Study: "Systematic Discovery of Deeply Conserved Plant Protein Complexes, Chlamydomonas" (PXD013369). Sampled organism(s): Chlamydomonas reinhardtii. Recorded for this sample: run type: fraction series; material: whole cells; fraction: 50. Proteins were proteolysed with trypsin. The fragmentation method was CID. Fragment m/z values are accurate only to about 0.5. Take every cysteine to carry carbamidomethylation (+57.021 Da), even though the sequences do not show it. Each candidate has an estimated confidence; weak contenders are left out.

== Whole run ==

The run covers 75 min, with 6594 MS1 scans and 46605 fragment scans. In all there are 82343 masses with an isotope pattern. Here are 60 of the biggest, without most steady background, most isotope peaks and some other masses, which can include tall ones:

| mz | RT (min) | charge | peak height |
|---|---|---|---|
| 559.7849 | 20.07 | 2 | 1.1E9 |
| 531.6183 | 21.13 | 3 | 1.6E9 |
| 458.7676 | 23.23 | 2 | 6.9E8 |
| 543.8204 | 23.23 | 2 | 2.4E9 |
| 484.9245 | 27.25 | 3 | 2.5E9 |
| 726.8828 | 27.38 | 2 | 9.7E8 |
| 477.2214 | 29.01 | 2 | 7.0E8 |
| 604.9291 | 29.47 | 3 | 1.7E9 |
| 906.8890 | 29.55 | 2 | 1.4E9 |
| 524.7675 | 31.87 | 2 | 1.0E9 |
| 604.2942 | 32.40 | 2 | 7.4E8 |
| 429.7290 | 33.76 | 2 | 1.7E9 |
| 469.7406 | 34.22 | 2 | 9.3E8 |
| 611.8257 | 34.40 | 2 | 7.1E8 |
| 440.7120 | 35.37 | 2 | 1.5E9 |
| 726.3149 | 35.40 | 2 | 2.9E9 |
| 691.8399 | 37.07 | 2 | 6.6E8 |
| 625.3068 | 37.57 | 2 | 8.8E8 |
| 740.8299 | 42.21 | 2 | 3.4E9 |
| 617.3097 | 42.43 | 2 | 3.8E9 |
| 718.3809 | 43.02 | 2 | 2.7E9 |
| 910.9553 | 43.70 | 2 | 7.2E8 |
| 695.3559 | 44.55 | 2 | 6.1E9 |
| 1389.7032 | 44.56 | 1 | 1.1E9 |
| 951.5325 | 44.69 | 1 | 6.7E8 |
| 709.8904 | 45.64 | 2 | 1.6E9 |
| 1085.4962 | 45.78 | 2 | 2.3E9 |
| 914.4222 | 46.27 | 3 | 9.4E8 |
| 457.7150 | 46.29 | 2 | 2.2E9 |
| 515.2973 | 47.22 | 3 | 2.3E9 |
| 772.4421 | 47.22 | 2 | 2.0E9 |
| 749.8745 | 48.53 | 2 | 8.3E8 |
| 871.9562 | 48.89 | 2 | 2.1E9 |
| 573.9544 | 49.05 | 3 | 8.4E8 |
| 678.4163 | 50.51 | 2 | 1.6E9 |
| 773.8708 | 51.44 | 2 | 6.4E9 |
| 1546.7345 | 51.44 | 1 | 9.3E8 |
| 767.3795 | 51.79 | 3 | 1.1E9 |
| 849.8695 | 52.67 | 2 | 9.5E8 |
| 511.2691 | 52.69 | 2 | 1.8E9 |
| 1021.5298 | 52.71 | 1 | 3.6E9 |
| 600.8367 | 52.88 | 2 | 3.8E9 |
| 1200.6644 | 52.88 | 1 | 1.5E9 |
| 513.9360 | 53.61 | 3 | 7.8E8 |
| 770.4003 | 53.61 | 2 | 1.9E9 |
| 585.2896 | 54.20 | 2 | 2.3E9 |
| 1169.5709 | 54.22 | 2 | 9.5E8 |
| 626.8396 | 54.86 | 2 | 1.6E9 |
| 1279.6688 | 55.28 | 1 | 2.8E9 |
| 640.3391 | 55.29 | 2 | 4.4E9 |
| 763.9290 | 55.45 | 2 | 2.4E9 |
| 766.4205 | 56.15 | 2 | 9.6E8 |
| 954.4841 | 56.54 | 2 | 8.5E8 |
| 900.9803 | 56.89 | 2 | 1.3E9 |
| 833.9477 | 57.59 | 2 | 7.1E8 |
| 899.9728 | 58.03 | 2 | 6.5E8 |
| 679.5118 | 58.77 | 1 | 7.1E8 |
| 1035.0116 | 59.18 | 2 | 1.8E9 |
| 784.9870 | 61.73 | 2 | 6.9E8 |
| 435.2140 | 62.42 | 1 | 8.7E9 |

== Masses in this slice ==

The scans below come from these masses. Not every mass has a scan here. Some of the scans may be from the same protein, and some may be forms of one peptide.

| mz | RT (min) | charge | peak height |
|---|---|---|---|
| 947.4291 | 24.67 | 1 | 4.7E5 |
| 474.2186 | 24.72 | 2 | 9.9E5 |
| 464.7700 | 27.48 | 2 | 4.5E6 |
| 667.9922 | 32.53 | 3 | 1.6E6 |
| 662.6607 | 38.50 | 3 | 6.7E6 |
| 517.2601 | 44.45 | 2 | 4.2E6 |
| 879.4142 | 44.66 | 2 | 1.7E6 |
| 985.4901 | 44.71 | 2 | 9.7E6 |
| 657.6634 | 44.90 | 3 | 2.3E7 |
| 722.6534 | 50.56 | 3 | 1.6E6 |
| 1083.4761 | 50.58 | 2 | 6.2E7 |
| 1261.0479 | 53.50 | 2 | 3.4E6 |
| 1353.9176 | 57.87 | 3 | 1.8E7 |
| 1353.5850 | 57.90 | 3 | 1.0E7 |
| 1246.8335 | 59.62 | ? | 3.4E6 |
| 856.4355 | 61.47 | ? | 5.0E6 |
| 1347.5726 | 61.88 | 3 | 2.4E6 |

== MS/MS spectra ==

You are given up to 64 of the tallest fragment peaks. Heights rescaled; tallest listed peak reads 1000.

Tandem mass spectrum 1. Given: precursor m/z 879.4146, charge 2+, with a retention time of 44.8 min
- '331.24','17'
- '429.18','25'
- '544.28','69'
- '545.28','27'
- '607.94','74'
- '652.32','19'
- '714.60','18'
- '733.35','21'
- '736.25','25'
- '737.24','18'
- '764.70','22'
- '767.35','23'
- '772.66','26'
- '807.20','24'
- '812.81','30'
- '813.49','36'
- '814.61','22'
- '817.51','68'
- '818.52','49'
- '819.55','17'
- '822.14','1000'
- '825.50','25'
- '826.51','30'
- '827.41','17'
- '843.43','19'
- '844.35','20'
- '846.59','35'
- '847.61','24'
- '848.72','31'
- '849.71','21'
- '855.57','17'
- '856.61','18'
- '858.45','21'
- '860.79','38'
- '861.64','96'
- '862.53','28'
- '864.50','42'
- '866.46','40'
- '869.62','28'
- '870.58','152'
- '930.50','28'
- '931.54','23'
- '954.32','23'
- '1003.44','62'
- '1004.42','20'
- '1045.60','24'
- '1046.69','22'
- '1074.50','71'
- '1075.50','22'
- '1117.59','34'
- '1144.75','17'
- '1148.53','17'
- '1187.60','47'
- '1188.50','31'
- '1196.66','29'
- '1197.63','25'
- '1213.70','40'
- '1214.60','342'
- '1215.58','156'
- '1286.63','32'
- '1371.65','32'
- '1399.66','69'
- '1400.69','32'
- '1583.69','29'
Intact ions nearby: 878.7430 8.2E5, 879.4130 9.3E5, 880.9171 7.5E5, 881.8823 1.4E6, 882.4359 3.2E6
What it could be:
  DSQGRPPGVMGMWPSR, probability 0.99
Source protein: Alpha-amylase (CHLRE_08g362450v5, A0A2K3DGK5)
Peaks accounted for:
- '331.24','17' = b3
- '429.18','25' = unknown
- '544.28','69' = b5
- '545.28','27' = y4
- '607.94','74' = unknown
- '652.32','19' = unknown
- '714.60','18' = unknown
- '733.35','21' = y6
- '736.25','25' = unknown
- '737.24','18' = unknown
- '764.70','22' = unknown
- '767.35','23' = unknown
- '772.66','26' = unknown
- '807.20','24' = unknown
- '812.81','30' = unknown
- '813.49','36' = unknown
- '814.61','22' = unknown
- '817.51','68' = unknown
- '818.52','49' = unknown
- '819.55','17' = unknown
- '822.14','1000' = y15²⁺
- '825.50','25' = unknown
- '826.51','30' = unknown
- '827.41','17' = unknown
- '843.43','19' = unknown
- '844.35','20' = unknown
- '846.59','35' = unknown
- '847.61','24' = unknown
- '848.72','31' = unknown
- '849.71','21' = unknown
- '855.57','17' = unknown
- '856.61','18' = unknown
- '858.45','21' = unknown
- '860.79','38' = unknown
- '861.64','96' = unknown
- '862.53','28' = unknown
- '864.50','42' = y7
- '866.46','40' = a9
- '869.62','28' = unknown
- '870.58','152' = p-H2O²⁺
- '930.50','28' = unknown
- '931.54','23' = unknown
- '954.32','23' = unknown
- '1003.44','62' = y9-NH3
- '1004.42','20' = y9-NH3 isotope
- '1045.60','24' = unknown
- '1046.69','22' = unknown
- '1074.50','71' = unknown
- '1075.50','22' = unknown
- '1117.59','34' = y10
- '1144.75','17' = unknown
- '1148.53','17' = unknown
- '1187.60','47' = unknown
- '1188.50','31' = unknown
- '1196.66','29' = unknown
- '1197.63','25' = unknown
- '1213.70','40' = b12
- '1214.60','342' = y11
- '1215.58','156' = y11 isotope
- '1286.63','32' = unknown
- '1371.65','32' = a13
- '1399.66','69' = b13
- '1400.69','32' = b13 isotope
- '1583.69','29' = b15

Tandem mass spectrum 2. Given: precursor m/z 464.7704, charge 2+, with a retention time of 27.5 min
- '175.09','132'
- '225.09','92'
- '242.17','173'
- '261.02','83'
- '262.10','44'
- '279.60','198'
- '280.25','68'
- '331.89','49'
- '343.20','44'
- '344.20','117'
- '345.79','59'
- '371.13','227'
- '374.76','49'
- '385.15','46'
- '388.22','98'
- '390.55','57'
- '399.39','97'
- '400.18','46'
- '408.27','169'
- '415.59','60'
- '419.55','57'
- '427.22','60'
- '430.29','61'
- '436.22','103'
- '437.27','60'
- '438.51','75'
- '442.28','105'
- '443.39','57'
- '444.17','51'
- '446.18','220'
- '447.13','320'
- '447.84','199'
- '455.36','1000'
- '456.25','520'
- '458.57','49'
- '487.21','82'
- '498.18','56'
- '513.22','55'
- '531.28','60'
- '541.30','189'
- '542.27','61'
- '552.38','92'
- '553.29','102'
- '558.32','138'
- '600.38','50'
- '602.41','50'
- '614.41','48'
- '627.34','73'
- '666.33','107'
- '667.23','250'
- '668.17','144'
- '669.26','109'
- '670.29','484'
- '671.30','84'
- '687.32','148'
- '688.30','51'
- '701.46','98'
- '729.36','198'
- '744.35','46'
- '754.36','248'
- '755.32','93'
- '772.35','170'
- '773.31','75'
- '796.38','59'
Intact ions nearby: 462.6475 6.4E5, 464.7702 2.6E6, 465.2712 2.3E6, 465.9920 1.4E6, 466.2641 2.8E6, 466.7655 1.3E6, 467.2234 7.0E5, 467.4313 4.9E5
What it could be:
  LQEAVGRR, probability 0.99
Source protein: Alpha-amylase (CHLRE_08g362450v5, A0A2K3DGK5)
Peaks accounted for:
- '175.09','132' = y1
- '225.09','92' = b2-NH3
- '242.17','173' = b2
- '261.02','83' = unknown
- '262.10','44' = unknown
- '279.60','198' = y5²⁺
- '280.25','68' = unknown
- '331.89','49' = unknown
- '343.20','44' = a3
- '344.20','117' = y6²⁺
- '345.79','59' = unknown
- '371.13','227' = b3
- '374.76','49' = unknown
- '385.15','46' = unknown
- '388.22','98' = y3
- '390.55','57' = unknown
- '399.39','97' = unknown
- '400.18','46' = unknown
- '408.27','169' = y7²⁺
- '415.59','60' = unknown
- '419.55','57' = unknown
- '427.22','60' = unknown
- '430.29','61' = unknown
- '436.22','103' = unknown
- '437.27','60' = unknown
- '438.51','75' = unknown
- '442.28','105' = b4
- '443.39','57' = unknown
- '444.17','51' = unknown
- '446.18','220' = unknown
- '447.13','320' = unknown
- '447.84','199' = unknown
- '455.36','1000' = p-H2O²⁺
- '456.25','520' = unknown
- '458.57','49' = unknown
- '487.21','82' = y4
- '498.18','56' = unknown
- '513.22','55' = unknown
- '531.28','60' = unknown
- '541.30','189' = b5
- '542.27','61' = b5 isotope
- '552.38','92' = unknown
- '553.29','102' = unknown
- '558.32','138' = y5
- '600.38','50' = unknown
- '602.41','50' = unknown
- '614.41','48' = unknown
- '627.34','73' = unknown
- '666.33','107' = unknown
- '667.23','250' = unknown
- '668.17','144' = unknown
- '669.26','109' = unknown
- '670.29','484' = y6-NH3
- '671.30','84' = y6-NH3 isotope
- '687.32','148' = y6
- '688.30','51' = y6 isotope
- '701.46','98' = unknown
- '729.36','198' = unknown
- '744.35','46' = unknown
- '754.36','248' = b7
- '755.32','93' = b7 isotope
- '772.35','170' = unknown
- '773.31','75' = unknown
- '796.38','59' = unknown

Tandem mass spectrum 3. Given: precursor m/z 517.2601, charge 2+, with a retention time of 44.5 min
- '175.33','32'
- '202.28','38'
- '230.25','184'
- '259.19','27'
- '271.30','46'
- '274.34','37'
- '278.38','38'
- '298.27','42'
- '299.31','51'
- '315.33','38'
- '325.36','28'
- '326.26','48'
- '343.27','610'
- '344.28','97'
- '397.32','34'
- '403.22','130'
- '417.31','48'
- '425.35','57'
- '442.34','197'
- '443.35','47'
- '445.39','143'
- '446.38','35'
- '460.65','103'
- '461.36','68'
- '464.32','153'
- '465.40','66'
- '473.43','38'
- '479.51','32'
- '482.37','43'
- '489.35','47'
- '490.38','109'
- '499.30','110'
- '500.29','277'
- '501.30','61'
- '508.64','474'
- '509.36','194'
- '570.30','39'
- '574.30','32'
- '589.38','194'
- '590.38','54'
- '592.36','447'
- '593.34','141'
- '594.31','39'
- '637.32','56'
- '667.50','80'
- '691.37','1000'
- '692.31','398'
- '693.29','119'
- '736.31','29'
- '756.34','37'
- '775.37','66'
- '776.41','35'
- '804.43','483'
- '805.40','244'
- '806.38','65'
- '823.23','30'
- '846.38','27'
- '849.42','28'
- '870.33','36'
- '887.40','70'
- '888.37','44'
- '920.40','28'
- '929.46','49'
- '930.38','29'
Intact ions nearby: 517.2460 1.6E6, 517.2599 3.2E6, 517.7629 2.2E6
What it could be:
  NDIVQWMK, probability 0.99
Source protein: Alpha-amylase (CHLRE_08g362450v5, A0A2K3DGK5)
Peaks accounted for:
- '175.33','32' = unknown
- '202.28','38' = unknown
- '230.25','184' = b2
- '259.19','27' = unknown
- '271.30','46' = unknown
- '274.34','37' = unknown
- '278.38','38' = unknown
- '298.27','42' = unknown
- '299.31','51' = unknown
- '315.33','38' = a3
- '325.36','28' = b3-H2O
- '326.26','48' = b3-NH3
- '343.27','610' = b3
- '344.28','97' = unknown
- '397.32','34' = unknown
- '403.22','130' = unknown
- '417.31','48' = unknown
- '425.35','57' = b4-NH3
- '442.34','197' = b4
- '443.35','47' = b4 isotope
- '445.39','143' = unknown
- '446.38','35' = unknown
- '460.65','103' = y7²⁺
- '461.36','68' = unknown
- '464.32','153' = y3
- '465.40','66' = unknown
- '473.43','38' = unknown
- '479.51','32' = unknown
- '482.37','43' = unknown
- '489.35','47' = unknown
- '490.38','109' = unknown
- '499.30','110' = unknown
- '500.29','277' = unknown
- '501.30','61' = unknown
- '508.64','474' = p-H2O²⁺
- '509.36','194' = unknown
- '570.30','39' = b5
- '574.30','32' = y4-H2O
- '589.38','194' = unknown
- '590.38','54' = unknown
- '592.36','447' = y4
- '593.34','141' = y4 isotope
- '594.31','39' = unknown
- '637.32','56' = unknown
- '667.50','80' = unknown
- '691.37','1000' = y5
- '692.31','398' = y5 isotope
- '693.29','119' = unknown
- '736.31','29' = unknown
- '756.34','37' = unknown
- '775.37','66' = unknown
- '776.41','35' = unknown
- '804.43','483' = y6
- '805.40','244' = y6 isotope
- '806.38','65' = unknown
- '823.23','30' = unknown
- '846.38','27' = unknown
- '849.42','28' = unknown
- '870.33','36' = unknown
- '887.40','70' = b7
- '888.37','44' = b7 isotope
- '920.40','28' = unknown
- '929.46','49' = unknown
- '930.38','29' = unknown

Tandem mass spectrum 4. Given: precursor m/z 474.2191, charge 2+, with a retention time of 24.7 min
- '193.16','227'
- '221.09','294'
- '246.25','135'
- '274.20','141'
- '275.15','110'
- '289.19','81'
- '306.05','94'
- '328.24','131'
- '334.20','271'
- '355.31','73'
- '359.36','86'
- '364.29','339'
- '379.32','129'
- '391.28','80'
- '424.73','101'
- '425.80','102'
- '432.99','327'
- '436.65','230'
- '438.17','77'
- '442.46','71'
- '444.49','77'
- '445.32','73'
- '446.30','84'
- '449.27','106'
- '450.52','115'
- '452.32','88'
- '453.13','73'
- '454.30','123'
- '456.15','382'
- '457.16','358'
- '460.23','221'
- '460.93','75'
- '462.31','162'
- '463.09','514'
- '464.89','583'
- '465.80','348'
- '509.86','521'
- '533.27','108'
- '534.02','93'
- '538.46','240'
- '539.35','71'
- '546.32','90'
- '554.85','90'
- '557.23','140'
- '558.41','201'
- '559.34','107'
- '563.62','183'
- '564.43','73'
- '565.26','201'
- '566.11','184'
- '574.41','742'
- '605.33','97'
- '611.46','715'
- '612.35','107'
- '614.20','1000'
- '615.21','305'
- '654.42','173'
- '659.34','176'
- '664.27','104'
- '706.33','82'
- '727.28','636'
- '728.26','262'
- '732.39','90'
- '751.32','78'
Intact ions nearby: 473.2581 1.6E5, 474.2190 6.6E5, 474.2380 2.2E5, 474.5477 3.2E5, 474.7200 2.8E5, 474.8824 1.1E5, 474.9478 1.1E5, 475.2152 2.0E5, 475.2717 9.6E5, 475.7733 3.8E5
What it could be:
  GYLGSYCK, probability 0.95
Source protein: Alpha-amylase (CHLRE_08g362450v5, A0A2K3DGK5)
Peaks accounted for:
- '193.16','227' = a2
- '221.09','294' = b2
- '246.25','135' = unknown
- '274.20','141' = unknown
- '275.15','110' = unknown
- '289.19','81' = y2-H2O
- '306.05','94' = a3
- '328.24','131' = unknown
- '334.20','271' = b3
- '355.31','73' = y6-H2O²⁺
- '359.36','86' = unknown
- '364.29','339' = y6²⁺
- '379.32','129' = unknown
- '391.28','80' = b4
- '424.73','101' = unknown
- '425.80','102' = unknown
- '432.99','327' = unknown
- '436.65','230' = unknown
- '438.17','77' = unknown
- '442.46','71' = unknown
- '444.49','77' = unknown
- '445.32','73' = unknown
- '446.30','84' = unknown
- '449.27','106' = unknown
- '450.52','115' = unknown
- '452.32','88' = unknown
- '453.13','73' = unknown
- '454.30','123' = unknown
- '456.15','382' = unknown
- '457.16','358' = unknown
- '460.23','221' = b5-H2O
- '460.93','75' = unknown
- '462.31','162' = unknown
- '463.09','514' = unknown
- '464.89','583' = p-H2O²⁺
- '465.80','348' = unknown
- '509.86','521' = unknown
- '533.27','108' = unknown
- '534.02','93' = unknown
- '538.46','240' = unknown
- '539.35','71' = unknown
- '546.32','90' = unknown
- '554.85','90' = unknown
- '557.23','140' = y4
- '558.41','201' = unknown
- '559.34','107' = unknown
- '563.62','183' = unknown
- '564.43','73' = unknown
- '565.26','201' = unknown
- '566.11','184' = unknown
- '574.41','742' = unknown
- '605.33','97' = unknown
- '611.46','715' = unknown
- '612.35','107' = unknown
- '614.20','1000' = y5
- '615.21','305' = y5 isotope
- '654.42','173' = unknown
- '659.34','176' = unknown
- '664.27','104' = unknown
- '706.33','82' = unknown
- '727.28','636' = y6
- '728.26','262' = y6 isotope
- '732.39','90' = unknown
- '751.32','78' = unknown

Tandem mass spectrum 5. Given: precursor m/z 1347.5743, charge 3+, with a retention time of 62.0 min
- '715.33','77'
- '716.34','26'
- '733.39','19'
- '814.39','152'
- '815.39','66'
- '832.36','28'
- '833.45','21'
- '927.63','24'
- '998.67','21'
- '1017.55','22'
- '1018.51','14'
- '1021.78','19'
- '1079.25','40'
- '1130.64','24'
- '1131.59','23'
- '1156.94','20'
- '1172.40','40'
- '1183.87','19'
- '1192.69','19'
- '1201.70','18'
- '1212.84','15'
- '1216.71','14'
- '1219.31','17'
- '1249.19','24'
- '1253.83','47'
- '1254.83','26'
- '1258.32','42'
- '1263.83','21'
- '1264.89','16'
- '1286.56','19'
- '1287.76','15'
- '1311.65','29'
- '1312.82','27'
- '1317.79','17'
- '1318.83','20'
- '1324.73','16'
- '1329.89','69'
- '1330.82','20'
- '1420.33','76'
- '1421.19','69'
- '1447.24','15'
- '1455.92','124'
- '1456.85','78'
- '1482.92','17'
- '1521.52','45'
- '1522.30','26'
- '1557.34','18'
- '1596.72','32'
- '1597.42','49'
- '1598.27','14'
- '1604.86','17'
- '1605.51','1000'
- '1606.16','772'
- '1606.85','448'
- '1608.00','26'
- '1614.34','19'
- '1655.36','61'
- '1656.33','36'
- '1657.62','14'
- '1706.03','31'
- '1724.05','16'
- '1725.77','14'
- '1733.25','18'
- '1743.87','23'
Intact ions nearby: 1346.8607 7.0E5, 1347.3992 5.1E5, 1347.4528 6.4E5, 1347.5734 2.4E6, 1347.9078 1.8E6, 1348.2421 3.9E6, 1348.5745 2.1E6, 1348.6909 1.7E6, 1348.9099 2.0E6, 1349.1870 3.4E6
What it could be:
  (-17.03)-QYIDETVPAMAFGEYWDSCEYTDGVLNYNQDAHR, probability 0.90
Source protein: Alpha-amylase (CHLRE_08g362450v5, A0A2K3DGK5)
Peaks accounted for:
- '715.33','77' = b6-H2O
- '716.34','26' = unknown
- '733.39','19' = unknown
- '814.39','152' = b7-H2O
- '815.39','66' = unknown
- '832.36','28' = b7
- '833.45','21' = unknown
- '927.63','24' = unknown
- '998.67','21' = unknown
- '1017.55','22' = y8
- '1018.51','14' = y8 isotope
- '1021.78','19' = unknown
- '1079.25','40' = y18²⁺
- '1130.64','24' = y9
- '1131.59','23' = unknown
- '1156.94','20' = unknown
- '1172.40','40' = unknown
- '1183.87','19' = unknown
- '1192.69','19' = unknown
- '1201.70','18' = unknown
- '1212.84','15' = unknown
- '1216.71','14' = unknown
- '1219.31','17' = unknown
- '1249.19','24' = unknown
- '1253.83','47' = y20²⁺
- '1254.83','26' = unknown
- '1258.32','42' = unknown
- '1263.83','21' = unknown
- '1264.89','16' = unknown
- '1286.56','19' = unknown
- '1287.76','15' = unknown
- '1311.65','29' = b22-H2O²⁺
- '1312.82','27' = unknown
- '1317.79','17' = unknown
- '1318.83','20' = unknown
- '1324.73','16' = unknown
- '1329.89','69' = unknown
- '1330.82','20' = unknown
- '1420.33','76' = y23²⁺
- '1421.19','69' = unknown
- '1447.24','15' = unknown
- '1455.92','124' = y24²⁺ or b25²⁺
- '1456.85','78' = unknown
- '1482.92','17' = unknown
- '1521.52','45' = unknown
- '1522.30','26' = unknown
- '1557.34','18' = unknown
- '1596.72','32' = unknown
- '1597.42','49' = unknown
- '1598.27','14' = unknown
- '1604.86','17' = unknown
- '1605.51','1000' = y27²⁺
- '1606.16','772' = unknown
- '1606.85','448' = unknown
- '1608.00','26' = unknown
- '1614.34','19' = unknown
- '1655.36','61' = unknown
- '1656.33','36' = unknown
- '1657.62','14' = unknown
- '1706.03','31' = unknown
- '1724.05','16' = unknown
- '1725.77','14' = unknown
- '1733.25','18' = unknown
- '1743.87','23' = unknown

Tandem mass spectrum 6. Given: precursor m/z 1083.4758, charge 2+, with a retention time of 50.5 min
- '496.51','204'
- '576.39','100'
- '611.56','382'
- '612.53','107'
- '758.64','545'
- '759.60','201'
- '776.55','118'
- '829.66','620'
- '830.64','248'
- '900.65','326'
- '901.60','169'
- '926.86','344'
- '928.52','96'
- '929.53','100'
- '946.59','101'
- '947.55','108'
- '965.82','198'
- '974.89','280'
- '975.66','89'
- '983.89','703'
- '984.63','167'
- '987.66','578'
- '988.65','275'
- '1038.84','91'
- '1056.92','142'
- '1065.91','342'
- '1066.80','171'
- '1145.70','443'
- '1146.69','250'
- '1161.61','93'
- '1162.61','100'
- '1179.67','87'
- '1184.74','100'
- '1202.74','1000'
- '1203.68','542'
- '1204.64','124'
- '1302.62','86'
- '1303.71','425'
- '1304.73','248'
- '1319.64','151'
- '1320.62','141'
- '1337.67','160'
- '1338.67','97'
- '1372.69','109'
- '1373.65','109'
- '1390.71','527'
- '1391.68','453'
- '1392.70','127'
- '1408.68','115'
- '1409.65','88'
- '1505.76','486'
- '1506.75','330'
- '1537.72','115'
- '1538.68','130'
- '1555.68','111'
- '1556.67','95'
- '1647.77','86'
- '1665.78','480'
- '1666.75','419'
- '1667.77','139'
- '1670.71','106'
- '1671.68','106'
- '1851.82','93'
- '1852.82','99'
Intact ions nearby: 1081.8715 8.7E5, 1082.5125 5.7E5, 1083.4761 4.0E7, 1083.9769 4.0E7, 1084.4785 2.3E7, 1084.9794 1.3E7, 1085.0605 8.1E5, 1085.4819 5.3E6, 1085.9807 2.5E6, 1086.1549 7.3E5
What it could be:
  TVNWCDSTGGTSAAFDFTTK, probability 0.99
Source protein: Alpha-amylase (CHLRE_08g362450v5, A0A2K3DGK5)
Peaks accounted for:
- '496.51','204' = y4
- '576.39','100' = unknown
- '611.56','382' = y5
- '612.53','107' = y5 isotope
- '758.64','545' = y6
- '759.60','201' = y6 isotope
- '776.55','118' = b6
- '829.66','620' = y7
- '830.64','248' = y7 isotope
- '900.65','326' = y8
- '901.60','169' = y8 isotope
- '926.86','344' = y17²⁺
- '928.52','96' = unknown
- '929.53','100' = unknown
- '946.59','101' = b8-H2O
- '947.55','108' = b8-NH3
- '965.82','198' = unknown
- '974.89','280' = unknown
- '975.66','89' = unknown
- '983.89','703' = y18²⁺
- '984.63','167' = unknown
- '987.66','578' = y9
- '988.65','275' = y9 isotope
- '1038.84','91' = unknown
- '1056.92','142' = unknown
- '1065.91','342' = unknown
- '1066.80','171' = unknown
- '1145.70','443' = y11
- '1146.69','250' = y11 isotope
- '1161.61','93' = b11-H2O
- '1162.61','100' = b11-NH3
- '1179.67','87' = b11
- '1184.74','100' = y12-H2O
- '1202.74','1000' = y12
- '1203.68','542' = y12 isotope
- '1204.64','124' = unknown
- '1302.62','86' = unknown
- '1303.71','425' = y13
- '1304.73','248' = y13 isotope
- '1319.64','151' = b13-H2O
- '1320.62','141' = b13-H2O isotope
- '1337.67','160' = b13
- '1338.67','97' = b13 isotope
- '1372.69','109' = unknown
- '1373.65','109' = unknown
- '1390.71','527' = y14
- '1391.68','453' = y14 isotope
- '1392.70','127' = unknown
- '1408.68','115' = b14
- '1409.65','88' = b14 isotope
- '1505.76','486' = y15
- '1506.75','330' = y15 isotope
- '1537.72','115' = b15-H2O
- '1538.68','130' = b15-NH3
- '1555.68','111' = b15
- '1556.67','95' = b15 isotope
- '1647.77','86' = y16-H2O
- '1665.78','480' = y16
- '1666.75','419' = y16 isotope
- '1667.77','139' = unknown
- '1670.71','106' = b16
- '1671.68','106' = b16 isotope
- '1851.82','93' = y17
- '1852.82','99' = y17 isotope

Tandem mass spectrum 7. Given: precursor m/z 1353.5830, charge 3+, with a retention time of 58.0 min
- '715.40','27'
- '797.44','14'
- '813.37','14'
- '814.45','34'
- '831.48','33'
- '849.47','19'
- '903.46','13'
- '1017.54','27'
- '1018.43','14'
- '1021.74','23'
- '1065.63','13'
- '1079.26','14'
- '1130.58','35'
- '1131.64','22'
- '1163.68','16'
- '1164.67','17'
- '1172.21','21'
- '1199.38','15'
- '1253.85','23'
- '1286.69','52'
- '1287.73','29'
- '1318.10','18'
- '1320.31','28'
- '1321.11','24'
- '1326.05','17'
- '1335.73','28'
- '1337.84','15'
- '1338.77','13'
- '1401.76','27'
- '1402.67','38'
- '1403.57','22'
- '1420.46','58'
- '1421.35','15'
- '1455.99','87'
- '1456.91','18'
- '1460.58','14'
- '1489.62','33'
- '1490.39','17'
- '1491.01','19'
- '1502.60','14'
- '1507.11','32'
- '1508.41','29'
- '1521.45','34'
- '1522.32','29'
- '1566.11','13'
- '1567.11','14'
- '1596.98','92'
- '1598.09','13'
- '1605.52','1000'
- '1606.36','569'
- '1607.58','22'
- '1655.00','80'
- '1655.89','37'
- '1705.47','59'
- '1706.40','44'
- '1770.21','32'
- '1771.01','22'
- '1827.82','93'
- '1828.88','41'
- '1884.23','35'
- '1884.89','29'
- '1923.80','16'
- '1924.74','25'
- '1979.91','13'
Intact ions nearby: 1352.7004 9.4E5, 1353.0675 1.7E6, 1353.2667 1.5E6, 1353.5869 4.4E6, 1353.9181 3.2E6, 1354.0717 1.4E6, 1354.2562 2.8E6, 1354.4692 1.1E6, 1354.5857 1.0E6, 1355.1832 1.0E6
What it could be:
  QYIDETVPAMAFGEYWDSCEYTDGVLN(+0.98)YNQDAHR, probability 0.55
  QYIDETVPAMAFGEYWDSCEYTDGVLNYNQDAHR as its M+1 isotope, probability 0.20
  QYIDETVPAMAFGEYWDSCEYTDGVLNYN(+0.98)QDAHR, probability 0.15
Source protein: Alpha-amylase (CHLRE_08g362450v5, A0A2K3DGK5)
Fragments explained for the first candidate:
- '715.40','27' = unknown
- '797.44','14' = unknown
- '813.37','14' = unknown
- '814.45','34' = unknown
- '831.48','33' = b7-H2O
- '849.47','19' = unknown
- '903.46','13' = unknown
- '1017.54','27' = b9
- '1018.43','14' = unknown
- '1021.74','23' = unknown
- '1065.63','13' = unknown
- '1079.26','14' = unknown
- '1130.58','35' = b10-H2O
- '1131.64','22' = unknown
- '1163.68','16' = unknown
- '1164.67','17' = unknown
- '1172.21','21' = unknown
- '1199.38','15' = unknown
- '1253.85','23' = unknown
- '1286.69','52' = unknown
- '1287.73','29' = unknown
- '1318.10','18' = unknown
- '1320.31','28' = unknown
- '1321.11','24' = unknown
- '1326.05','17' = unknown
- '1335.73','28' = unknown
- '1337.84','15' = unknown
- '1338.77','13' = unknown
- '1401.76','27' = unknown
- '1402.67','38' = y12
- '1403.57','22' = y12 isotope
- '1420.46','58' = y23²⁺
- '1421.35','15' = unknown
- '1455.99','87' = y24²⁺ or b25-H2O²⁺
- '1456.91','18' = unknown
- '1460.58','14' = unknown
- '1489.62','33' = unknown
- '1490.39','17' = unknown
- '1491.01','19' = unknown
- '1502.60','14' = unknown
- '1507.11','32' = unknown
- '1508.41','29' = unknown
- '1521.45','34' = unknown
- '1522.32','29' = unknown
- '1566.11','13' = unknown
- '1567.11','14' = unknown
- '1596.98','92' = y27-H2O²⁺
- '1598.09','13' = unknown
- '1605.52','1000' = y27²⁺
- '1606.36','569' = unknown
- '1607.58','22' = unknown
- '1655.00','80' = unknown
- '1655.89','37' = unknown
- '1705.47','59' = unknown
- '1706.40','44' = unknown
- '1770.21','32' = y30²⁺
- '1771.01','22' = unknown
- '1827.82','93' = y31²⁺
- '1828.88','41' = unknown
- '1884.23','35' = y32²⁺
- '1884.89','29' = unknown
- '1923.80','16' = unknown
- '1924.74','25' = unknown
- '1979.91','13' = unknown

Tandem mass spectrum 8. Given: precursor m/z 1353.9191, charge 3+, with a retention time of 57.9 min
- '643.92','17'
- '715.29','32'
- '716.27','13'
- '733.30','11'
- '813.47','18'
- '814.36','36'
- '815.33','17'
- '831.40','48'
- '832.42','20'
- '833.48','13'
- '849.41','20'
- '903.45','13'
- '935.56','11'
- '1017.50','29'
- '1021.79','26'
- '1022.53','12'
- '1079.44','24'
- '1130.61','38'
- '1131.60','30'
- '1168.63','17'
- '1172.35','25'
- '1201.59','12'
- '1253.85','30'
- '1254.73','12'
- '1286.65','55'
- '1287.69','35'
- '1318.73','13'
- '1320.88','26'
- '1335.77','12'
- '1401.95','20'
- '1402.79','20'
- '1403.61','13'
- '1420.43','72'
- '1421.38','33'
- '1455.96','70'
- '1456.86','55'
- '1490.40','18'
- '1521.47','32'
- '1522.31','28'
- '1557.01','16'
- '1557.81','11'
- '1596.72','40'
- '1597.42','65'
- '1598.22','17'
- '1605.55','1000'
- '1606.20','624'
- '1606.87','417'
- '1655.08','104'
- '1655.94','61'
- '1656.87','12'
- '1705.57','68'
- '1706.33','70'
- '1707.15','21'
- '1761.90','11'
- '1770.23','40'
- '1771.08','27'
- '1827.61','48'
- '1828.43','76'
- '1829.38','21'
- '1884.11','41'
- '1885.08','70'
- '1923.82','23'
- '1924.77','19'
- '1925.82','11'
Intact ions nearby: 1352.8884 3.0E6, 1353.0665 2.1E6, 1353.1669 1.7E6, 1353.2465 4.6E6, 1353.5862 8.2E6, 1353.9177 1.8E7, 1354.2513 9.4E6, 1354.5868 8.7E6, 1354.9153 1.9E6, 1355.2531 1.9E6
What it could be:
  QYIDETVPAMAFGEYWDSCEYTDGVLN(+0.98)YNQDAHR as its M+1 isotope, probability 0.65
  QYIDETVPAMAFGEYWDSCEYTDGVLNYN(+0.98)QDAHR as its M+1 isotope, probability 0.15
Source protein: Alpha-amylase (CHLRE_08g362450v5, A0A2K3DGK5), if the peptide is right
Fragments explained for the first candidate:
- '643.92','17' = unknown
- '715.29','32' = unknown
- '716.27','13' = unknown
- '733.30','11' = unknown
- '813.47','18' = unknown
- '814.36','36' = unknown
- '815.33','17' = unknown
- '831.40','48' = b7-H2O
- '832.42','20' = b7-H2O isotope
- '833.48','13' = unknown
- '849.41','20' = b7
- '903.45','13' = unknown
- '935.56','11' = unknown
- '1017.50','29' = b9
- '1021.79','26' = y17²⁺
- '1022.53','12' = unknown
- '1079.44','24' = y18²⁺
- '1130.61','38' = b10-H2O
- '1131.60','30' = unknown
- '1168.63','17' = unknown
- '1172.35','25' = y19²⁺
- '1201.59','12' = unknown
- '1253.85','30' = unknown
- '1254.73','12' = unknown
- '1286.65','55' = unknown
- '1287.69','35' = unknown
- '1318.73','13' = unknown
- '1320.88','26' = unknown
- '1335.77','12' = unknown
- '1401.95','20' = unknown
- '1402.79','20' = unknown
- '1403.61','13' = unknown
- '1420.43','72' = unknown
- '1421.38','33' = unknown
- '1455.96','70' = unknown
- '1456.86','55' = unknown
- '1490.40','18' = unknown
- '1521.47','32' = unknown
- '1522.31','28' = unknown
- '1557.01','16' = unknown
- '1557.81','11' = unknown
- '1596.72','40' = y27-H2O²⁺
- '1597.42','65' = unknown
- '1598.22','17' = unknown
- '1605.55','1000' = y27²⁺
- '1606.20','624' = unknown
- '1606.87','417' = unknown
- '1655.08','104' = y28²⁺
- '1655.94','61' = unknown
- '1656.87','12' = unknown
- '1705.57','68' = unknown
- '1706.33','70' = unknown
- '1707.15','21' = unknown
- '1761.90','11' = unknown
- '1770.23','40' = y30²⁺
- '1771.08','27' = unknown
- '1827.61','48' = unknown
- '1828.43','76' = unknown
- '1829.38','21' = unknown
- '1884.11','41' = unknown
- '1885.08','70' = unknown
- '1923.82','23' = unknown
- '1924.77','19' = unknown
- '1925.82','11' = unknown

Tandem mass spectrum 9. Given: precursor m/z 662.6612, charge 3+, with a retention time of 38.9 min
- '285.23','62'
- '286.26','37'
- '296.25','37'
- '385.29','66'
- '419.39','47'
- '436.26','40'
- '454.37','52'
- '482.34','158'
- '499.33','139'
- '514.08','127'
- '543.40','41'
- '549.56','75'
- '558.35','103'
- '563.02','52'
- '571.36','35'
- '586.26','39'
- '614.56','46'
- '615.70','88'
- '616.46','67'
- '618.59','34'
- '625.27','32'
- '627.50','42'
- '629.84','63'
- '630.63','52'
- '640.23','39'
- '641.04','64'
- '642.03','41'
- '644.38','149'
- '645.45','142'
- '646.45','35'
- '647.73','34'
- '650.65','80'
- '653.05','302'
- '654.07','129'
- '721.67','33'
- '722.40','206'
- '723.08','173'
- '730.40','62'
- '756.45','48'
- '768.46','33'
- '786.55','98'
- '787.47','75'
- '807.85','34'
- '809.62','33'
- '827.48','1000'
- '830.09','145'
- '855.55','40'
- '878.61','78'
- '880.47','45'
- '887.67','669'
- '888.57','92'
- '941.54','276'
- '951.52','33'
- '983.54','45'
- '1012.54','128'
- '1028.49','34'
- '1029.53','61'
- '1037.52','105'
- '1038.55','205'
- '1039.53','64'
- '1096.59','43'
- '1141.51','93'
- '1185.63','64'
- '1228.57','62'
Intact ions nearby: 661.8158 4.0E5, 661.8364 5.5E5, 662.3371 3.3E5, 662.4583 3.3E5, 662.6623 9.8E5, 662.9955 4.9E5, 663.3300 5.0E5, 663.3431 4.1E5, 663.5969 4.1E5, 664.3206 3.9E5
What it could be:
  LVDSQGRPPGVMGM(+15.99)WPSR, probability 0.50
  LVDSQGRPPGVM(+15.99)GMWPSR, probability 0.40
Source protein: Alpha-amylase (CHLRE_08g362450v5, A0A2K3DGK5)
Fragments explained for the first candidate:
- '285.23','62' = unknown
- '286.26','37' = unknown
- '296.25','37' = unknown
- '385.29','66' = unknown
- '419.39','47' = unknown
- '436.26','40' = unknown
- '454.37','52' = unknown
- '482.34','158' = y13³⁺
- '499.33','139' = unknown
- '514.08','127' = unknown
- '543.40','41' = b5
- '549.56','75' = unknown
- '558.35','103' = y10-H2O²⁺
- '563.02','52' = unknown
- '571.36','35' = unknown
- '586.26','39' = unknown
- '614.56','46' = unknown
- '615.70','88' = y11²⁺
- '616.46','67' = unknown
- '618.59','34' = unknown
- '625.27','32' = unknown
- '627.50','42' = unknown
- '629.84','63' = unknown
- '630.63','52' = unknown
- '640.23','39' = unknown
- '641.04','64' = unknown
- '642.03','41' = unknown
- '644.38','149' = unknown
- '645.45','142' = unknown
- '646.45','35' = unknown
- '647.73','34' = unknown
- '650.65','80' = unknown
- '653.05','302' = unknown
- '654.07','129' = unknown
- '721.67','33' = unknown
- '722.40','206' = y13²⁺
- '723.08','173' = unknown
- '730.40','62' = unknown
- '756.45','48' = b7
- '768.46','33' = unknown
- '786.55','98' = y14²⁺
- '787.47','75' = unknown
- '807.85','34' = unknown
- '809.62','33' = unknown
- '827.48','1000' = unknown
- '830.09','145' = y15²⁺
- '855.55','40' = unknown
- '878.61','78' = unknown
- '880.47','45' = y7
- '887.67','669' = y16²⁺
- '888.57','92' = unknown
- '941.54','276' = unknown
- '951.52','33' = unknown
- '983.54','45' = unknown
- '1012.54','128' = unknown
- '1028.49','34' = unknown
- '1029.53','61' = unknown
- '1037.52','105' = unknown
- '1038.55','205' = unknown
- '1039.53','64' = unknown
- '1096.59','43' = unknown
- '1141.51','93' = unknown
- '1185.63','64' = unknown
- '1228.57','62' = unknown

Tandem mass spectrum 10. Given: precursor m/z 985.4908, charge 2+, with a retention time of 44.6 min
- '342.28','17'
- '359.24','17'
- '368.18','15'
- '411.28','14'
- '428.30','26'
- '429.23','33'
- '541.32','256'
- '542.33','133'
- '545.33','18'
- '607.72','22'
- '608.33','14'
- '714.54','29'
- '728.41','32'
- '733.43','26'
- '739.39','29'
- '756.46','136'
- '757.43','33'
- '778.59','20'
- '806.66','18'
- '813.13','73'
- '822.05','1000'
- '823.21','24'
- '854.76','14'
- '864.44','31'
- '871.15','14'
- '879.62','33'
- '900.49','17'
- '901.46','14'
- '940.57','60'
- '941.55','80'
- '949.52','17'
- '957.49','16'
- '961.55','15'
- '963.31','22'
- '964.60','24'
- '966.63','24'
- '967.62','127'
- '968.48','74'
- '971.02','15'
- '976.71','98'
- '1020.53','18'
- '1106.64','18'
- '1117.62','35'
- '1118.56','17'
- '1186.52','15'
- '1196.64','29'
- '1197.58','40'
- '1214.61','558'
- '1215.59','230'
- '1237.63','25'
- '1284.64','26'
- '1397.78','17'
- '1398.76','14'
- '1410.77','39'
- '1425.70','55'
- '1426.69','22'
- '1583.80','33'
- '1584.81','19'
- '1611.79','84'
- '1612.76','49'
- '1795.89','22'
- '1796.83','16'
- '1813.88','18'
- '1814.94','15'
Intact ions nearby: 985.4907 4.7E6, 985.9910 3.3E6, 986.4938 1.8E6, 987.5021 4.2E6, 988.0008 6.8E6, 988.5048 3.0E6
Against scan 1, this peptide measures about 212.15 Da heavier. The peaks in common include that scan's y4, y6, y7, y10, y11 and y15²⁺. Shifted by that mass: that scan's b5 to 756.46 (b7 here), b12 to 1425.70 (b14 here), b13 to 1611.79 (b15 here), b15 to 1795.89 (b17 here).
What it could be:
  LVDSQGRPPGVMGMWPSR, probability 0.99
Source protein: Alpha-amylase (CHLRE_08g362450v5, A0A2K3DGK5)
Peaks accounted for:
- '342.28','17' = unknown
- '359.24','17' = y3
- '368.18','15' = unknown
- '411.28','14' = unknown
- '428.30','26' = unknown
- '429.23','33' = unknown
- '541.32','256' = unknown
- '542.33','133' = unknown
- '545.33','18' = y4
- '607.72','22' = y11²⁺
- '608.33','14' = unknown
- '714.54','29' = y13²⁺
- '728.41','32' = a7
- '733.43','26' = y6
- '739.39','29' = b7-NH3
- '756.46','136' = b7
- '757.43','33' = b7 isotope
- '778.59','20' = unknown
- '806.66','18' = unknown
- '813.13','73' = y15-H2O²⁺
- '822.05','1000' = y15²⁺
- '823.21','24' = unknown
- '854.76','14' = unknown
- '864.44','31' = y7
- '871.15','14' = unknown
- '879.62','33' = y16²⁺
- '900.49','17' = unknown
- '901.46','14' = unknown
- '940.57','60' = unknown
- '941.55','80' = unknown
- '949.52','17' = unknown
- '957.49','16' = unknown
- '961.55','15' = unknown
- '963.31','22' = unknown
- '964.60','24' = unknown
- '966.63','24' = unknown
- '967.62','127' = unknown
- '968.48','74' = unknown
- '971.02','15' = unknown
- '976.71','98' = p-H2O²⁺
- '1020.53','18' = unknown
- '1106.64','18' = b11
- '1117.62','35' = y10
- '1118.56','17' = y10 isotope
- '1186.52','15' = unknown
- '1196.64','29' = y11-H2O
- '1197.58','40' = y11-NH3
- '1214.61','558' = y11
- '1215.59','230' = y11 isotope
- '1237.63','25' = b12
- '1284.64','26' = unknown
- '1397.78','17' = unknown
- '1398.76','14' = unknown
- '1410.77','39' = y13-NH3
- '1425.70','55' = b14
- '1426.69','22' = b14 isotope
- '1583.80','33' = a15
- '1584.81','19' = unknown
- '1611.79','84' = b15
- '1612.76','49' = b15 isotope
- '1795.89','22' = b17
- '1796.83','16' = b17 isotope
- '1813.88','18' = unknown
- '1814.94','15' = unknown

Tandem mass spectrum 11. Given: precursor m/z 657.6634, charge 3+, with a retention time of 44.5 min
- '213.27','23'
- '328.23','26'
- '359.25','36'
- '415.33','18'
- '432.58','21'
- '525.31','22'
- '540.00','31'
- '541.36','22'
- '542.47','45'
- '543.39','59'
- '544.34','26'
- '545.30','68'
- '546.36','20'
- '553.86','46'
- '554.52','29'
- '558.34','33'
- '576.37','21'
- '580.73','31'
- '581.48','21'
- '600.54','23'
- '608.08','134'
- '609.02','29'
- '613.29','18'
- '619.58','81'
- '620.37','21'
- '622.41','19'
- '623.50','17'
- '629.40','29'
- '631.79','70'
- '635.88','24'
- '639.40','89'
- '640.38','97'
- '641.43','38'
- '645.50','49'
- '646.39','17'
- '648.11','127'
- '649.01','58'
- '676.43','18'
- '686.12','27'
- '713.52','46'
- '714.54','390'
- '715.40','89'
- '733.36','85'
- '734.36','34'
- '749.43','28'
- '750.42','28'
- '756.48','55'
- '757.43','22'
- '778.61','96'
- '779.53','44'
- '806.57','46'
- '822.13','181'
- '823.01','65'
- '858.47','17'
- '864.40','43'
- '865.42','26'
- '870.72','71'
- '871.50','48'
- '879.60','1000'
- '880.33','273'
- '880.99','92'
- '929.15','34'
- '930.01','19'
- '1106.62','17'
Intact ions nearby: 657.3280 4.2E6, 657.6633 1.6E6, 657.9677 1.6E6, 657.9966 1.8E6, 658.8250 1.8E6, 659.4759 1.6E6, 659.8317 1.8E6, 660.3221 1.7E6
What it could be:
  LVDSQGRPPGVMGMWPSR as its M+1 isotope, probability 0.99
Source protein: Alpha-amylase (CHLRE_08g362450v5, A0A2K3DGK5)
Peaks accounted for:
- '213.27','23' = b2
- '328.23','26' = b3
- '359.25','36' = y3
- '415.33','18' = b4
- '432.58','21' = unknown
- '525.31','22' = b5-H2O
- '540.00','31' = unknown
- '541.36','22' = unknown
- '542.47','45' = unknown
- '543.39','59' = b5
- '544.34','26' = b5 isotope
- '545.30','68' = y4
- '546.36','20' = y4 isotope
- '553.86','46' = b11²⁺
- '554.52','29' = unknown
- '558.34','33' = unknown
- '576.37','21' = unknown
- '580.73','31' = unknown
- '581.48','21' = unknown
- '600.54','23' = unknown
- '608.08','134' = y11²⁺
- '609.02','29' = unknown
- '613.29','18' = unknown
- '619.58','81' = b12²⁺
- '620.37','21' = unknown
- '622.41','19' = unknown
- '623.50','17' = unknown
- '629.40','29' = unknown
- '631.79','70' = unknown
- '635.88','24' = unknown
- '639.40','89' = unknown
- '640.38','97' = unknown
- '641.43','38' = unknown
- '645.50','49' = unknown
- '646.39','17' = unknown
- '648.11','127' = b13²⁺
- '649.01','58' = unknown
- '676.43','18' = unknown
- '686.12','27' = y12²⁺
- '713.52','46' = b14²⁺
- '714.54','390' = y13²⁺
- '715.40','89' = unknown
- '733.36','85' = y6
- '734.36','34' = y6 isotope
- '749.43','28' = unknown
- '750.42','28' = unknown
- '756.48','55' = b7
- '757.43','22' = b7 isotope
- '778.61','96' = y14²⁺
- '779.53','44' = unknown
- '806.57','46' = b15²⁺
- '822.13','181' = y15²⁺
- '823.01','65' = unknown
- '858.47','17' = unknown
- '864.40','43' = y7
- '865.42','26' = y7 isotope
- '870.72','71' = unknown
- '871.50','48' = unknown
- '879.60','1000' = y16²⁺
- '880.33','273' = unknown
- '880.99','92' = unknown
- '929.15','34' = y17²⁺
- '930.01','19' = unknown
- '1106.62','17' = b11

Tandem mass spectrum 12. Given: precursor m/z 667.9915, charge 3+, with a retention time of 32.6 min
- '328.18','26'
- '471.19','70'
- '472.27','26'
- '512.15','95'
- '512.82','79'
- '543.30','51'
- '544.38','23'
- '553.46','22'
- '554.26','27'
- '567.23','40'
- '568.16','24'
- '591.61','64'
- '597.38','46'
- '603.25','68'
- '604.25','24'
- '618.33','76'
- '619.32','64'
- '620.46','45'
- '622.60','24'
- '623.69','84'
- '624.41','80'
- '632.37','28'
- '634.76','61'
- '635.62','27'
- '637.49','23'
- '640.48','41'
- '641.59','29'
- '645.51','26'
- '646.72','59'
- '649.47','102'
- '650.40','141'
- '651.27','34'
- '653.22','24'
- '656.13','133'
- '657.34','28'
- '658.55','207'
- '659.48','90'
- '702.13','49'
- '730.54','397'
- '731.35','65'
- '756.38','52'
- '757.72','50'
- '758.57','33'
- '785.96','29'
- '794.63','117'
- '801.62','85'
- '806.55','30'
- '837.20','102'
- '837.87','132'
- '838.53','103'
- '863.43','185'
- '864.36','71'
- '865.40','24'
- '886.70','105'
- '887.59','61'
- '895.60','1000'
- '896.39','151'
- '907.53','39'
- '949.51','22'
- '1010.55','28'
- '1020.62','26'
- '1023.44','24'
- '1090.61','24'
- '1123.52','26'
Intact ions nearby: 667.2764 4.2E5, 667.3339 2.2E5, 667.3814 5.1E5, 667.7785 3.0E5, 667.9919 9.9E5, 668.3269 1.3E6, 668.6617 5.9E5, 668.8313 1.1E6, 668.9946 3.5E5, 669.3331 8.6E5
Compared with scan 10, the neutral mass is about 31.99 Da heavier. The peaks in common include scan 10's b7. Moved by the same mass, divided by the ion's charge: that scan's y11²⁺ to 623.69, y13²⁺ to 730.54, y15²⁺ to 837.87, y16²⁺ to 895.60.
What it could be:
  LVDSQGRPPGVM(+15.99)GM(+15.99)WPSR, probability 0.90
Source protein: Alpha-amylase (CHLRE_08g362450v5, A0A2K3DGK5)
Peaks accounted for:
- '328.18','26' = b3
- '471.19','70' = unknown
- '472.27','26' = unknown
- '512.15','95' = unknown
- '512.82','79' = unknown
- '543.30','51' = b5
- '544.38','23' = b5 isotope
- '553.46','22' = unknown
- '554.26','27' = unknown
- '567.23','40' = unknown
- '568.16','24' = unknown
- '591.61','64' = unknown
- '597.38','46' = unknown
- '603.25','68' = unknown
- '604.25','24' = unknown
- '618.33','76' = unknown
- '619.32','64' = unknown
- '620.46','45' = unknown
- '622.60','24' = unknown
- '623.69','84' = y11²⁺
- '624.41','80' = unknown
- '632.37','28' = unknown
- '634.76','61' = unknown
- '635.62','27' = unknown
- '637.49','23' = unknown
- '640.48','41' = unknown
- '641.59','29' = unknown
- '645.51','26' = unknown
- '646.72','59' = unknown
- '649.47','102' = unknown
- '650.40','141' = unknown
- '651.27','34' = unknown
- '653.22','24' = unknown
- '656.13','133' = b13²⁺
- '657.34','28' = unknown
- '658.55','207' = unknown
- '659.48','90' = unknown
- '702.13','49' = unknown
- '730.54','397' = y13²⁺
- '731.35','65' = unknown
- '756.38','52' = b7
- '757.72','50' = unknown
- '758.57','33' = unknown
- '785.96','29' = unknown
- '794.63','117' = y14²⁺
- '801.62','85' = unknown
- '806.55','30' = unknown
- '837.20','102' = unknown
- '837.87','132' = y15²⁺
- '838.53','103' = unknown
- '863.43','185' = unknown
- '864.36','71' = unknown
- '865.40','24' = unknown
- '886.70','105' = unknown
- '887.59','61' = unknown
- '895.60','1000' = y16²⁺
- '896.39','151' = unknown
- '907.53','39' = unknown
- '949.51','22' = unknown
- '1010.55','28' = unknown
- '1020.62','26' = unknown
- '1023.44','24' = unknown
- '1090.61','24' = unknown
- '1123.52','26' = unknown

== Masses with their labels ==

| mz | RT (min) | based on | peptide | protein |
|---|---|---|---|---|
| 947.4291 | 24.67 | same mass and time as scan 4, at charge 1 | GYLGSYCK | Alpha-amylase (A0A2K3DGK5) |
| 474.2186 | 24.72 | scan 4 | GYLGSYCK | Alpha-amylase (A0A2K3DGK5) |
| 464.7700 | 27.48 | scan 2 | LQEAVGRR | Alpha-amylase (A0A2K3DGK5) |
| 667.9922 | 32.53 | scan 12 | LVDSQGRPPGVM(+15.99)GM(+15.99)WPSR | Alpha-amylase (A0A2K3DGK5) |
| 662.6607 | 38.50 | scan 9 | LVDSQGRPPGVMGM(+15.99)WPSR (site uncertain) | Alpha-amylase (A0A2K3DGK5) |
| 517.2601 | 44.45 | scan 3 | NDIVQWMK | Alpha-amylase (A0A2K3DGK5) |
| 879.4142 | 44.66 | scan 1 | DSQGRPPGVMGMWPSR | Alpha-amylase (A0A2K3DGK5) |
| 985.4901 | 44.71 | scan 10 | LVDSQGRPPGVMGMWPSR | Alpha-amylase (A0A2K3DGK5) |
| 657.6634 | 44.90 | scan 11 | LVDSQGRPPGVMGMWPSR as its M+1 isotope | Alpha-amylase (A0A2K3DGK5) |
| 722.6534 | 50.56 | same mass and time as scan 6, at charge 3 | TVNWCDSTGGTSAAFDFTTK | Alpha-amylase (A0A2K3DGK5) |
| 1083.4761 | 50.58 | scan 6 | TVNWCDSTGGTSAAFDFTTK | Alpha-amylase (A0A2K3DGK5) |
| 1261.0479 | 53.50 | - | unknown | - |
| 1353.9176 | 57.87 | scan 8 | QYIDETVPAMAFGEYWDSCEYTDGVLN(+0.98)YNQDAHR as its M+1 isotope (uncertain) | Alpha-amylase (A0A2K3DGK5), if the peptide is right |
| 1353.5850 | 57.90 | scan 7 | QYIDETVPAMAFGEYWDSCEYTDGVLN(+0.98)YNQDAHR (uncertain) | Alpha-amylase (A0A2K3DGK5) |
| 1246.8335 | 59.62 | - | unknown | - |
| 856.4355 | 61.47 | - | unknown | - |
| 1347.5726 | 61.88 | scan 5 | (-17.03)-QYIDETVPAMAFGEYWDSCEYTDGVLNYNQDAHR | Alpha-amylase (A0A2K3DGK5) |

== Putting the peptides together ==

- Scans 1, 2, 3, 4, 5, 6, 7, 9, 10, 11 and 12: 7 peptides of Alpha-amylase (CHLRE_08g362450v5, A0A2K3DGK5). These scans cover residues 455-462, 480-521, 524-543, 546-553 and 558-575 of its 706 residues. Scan 8 may belong here too.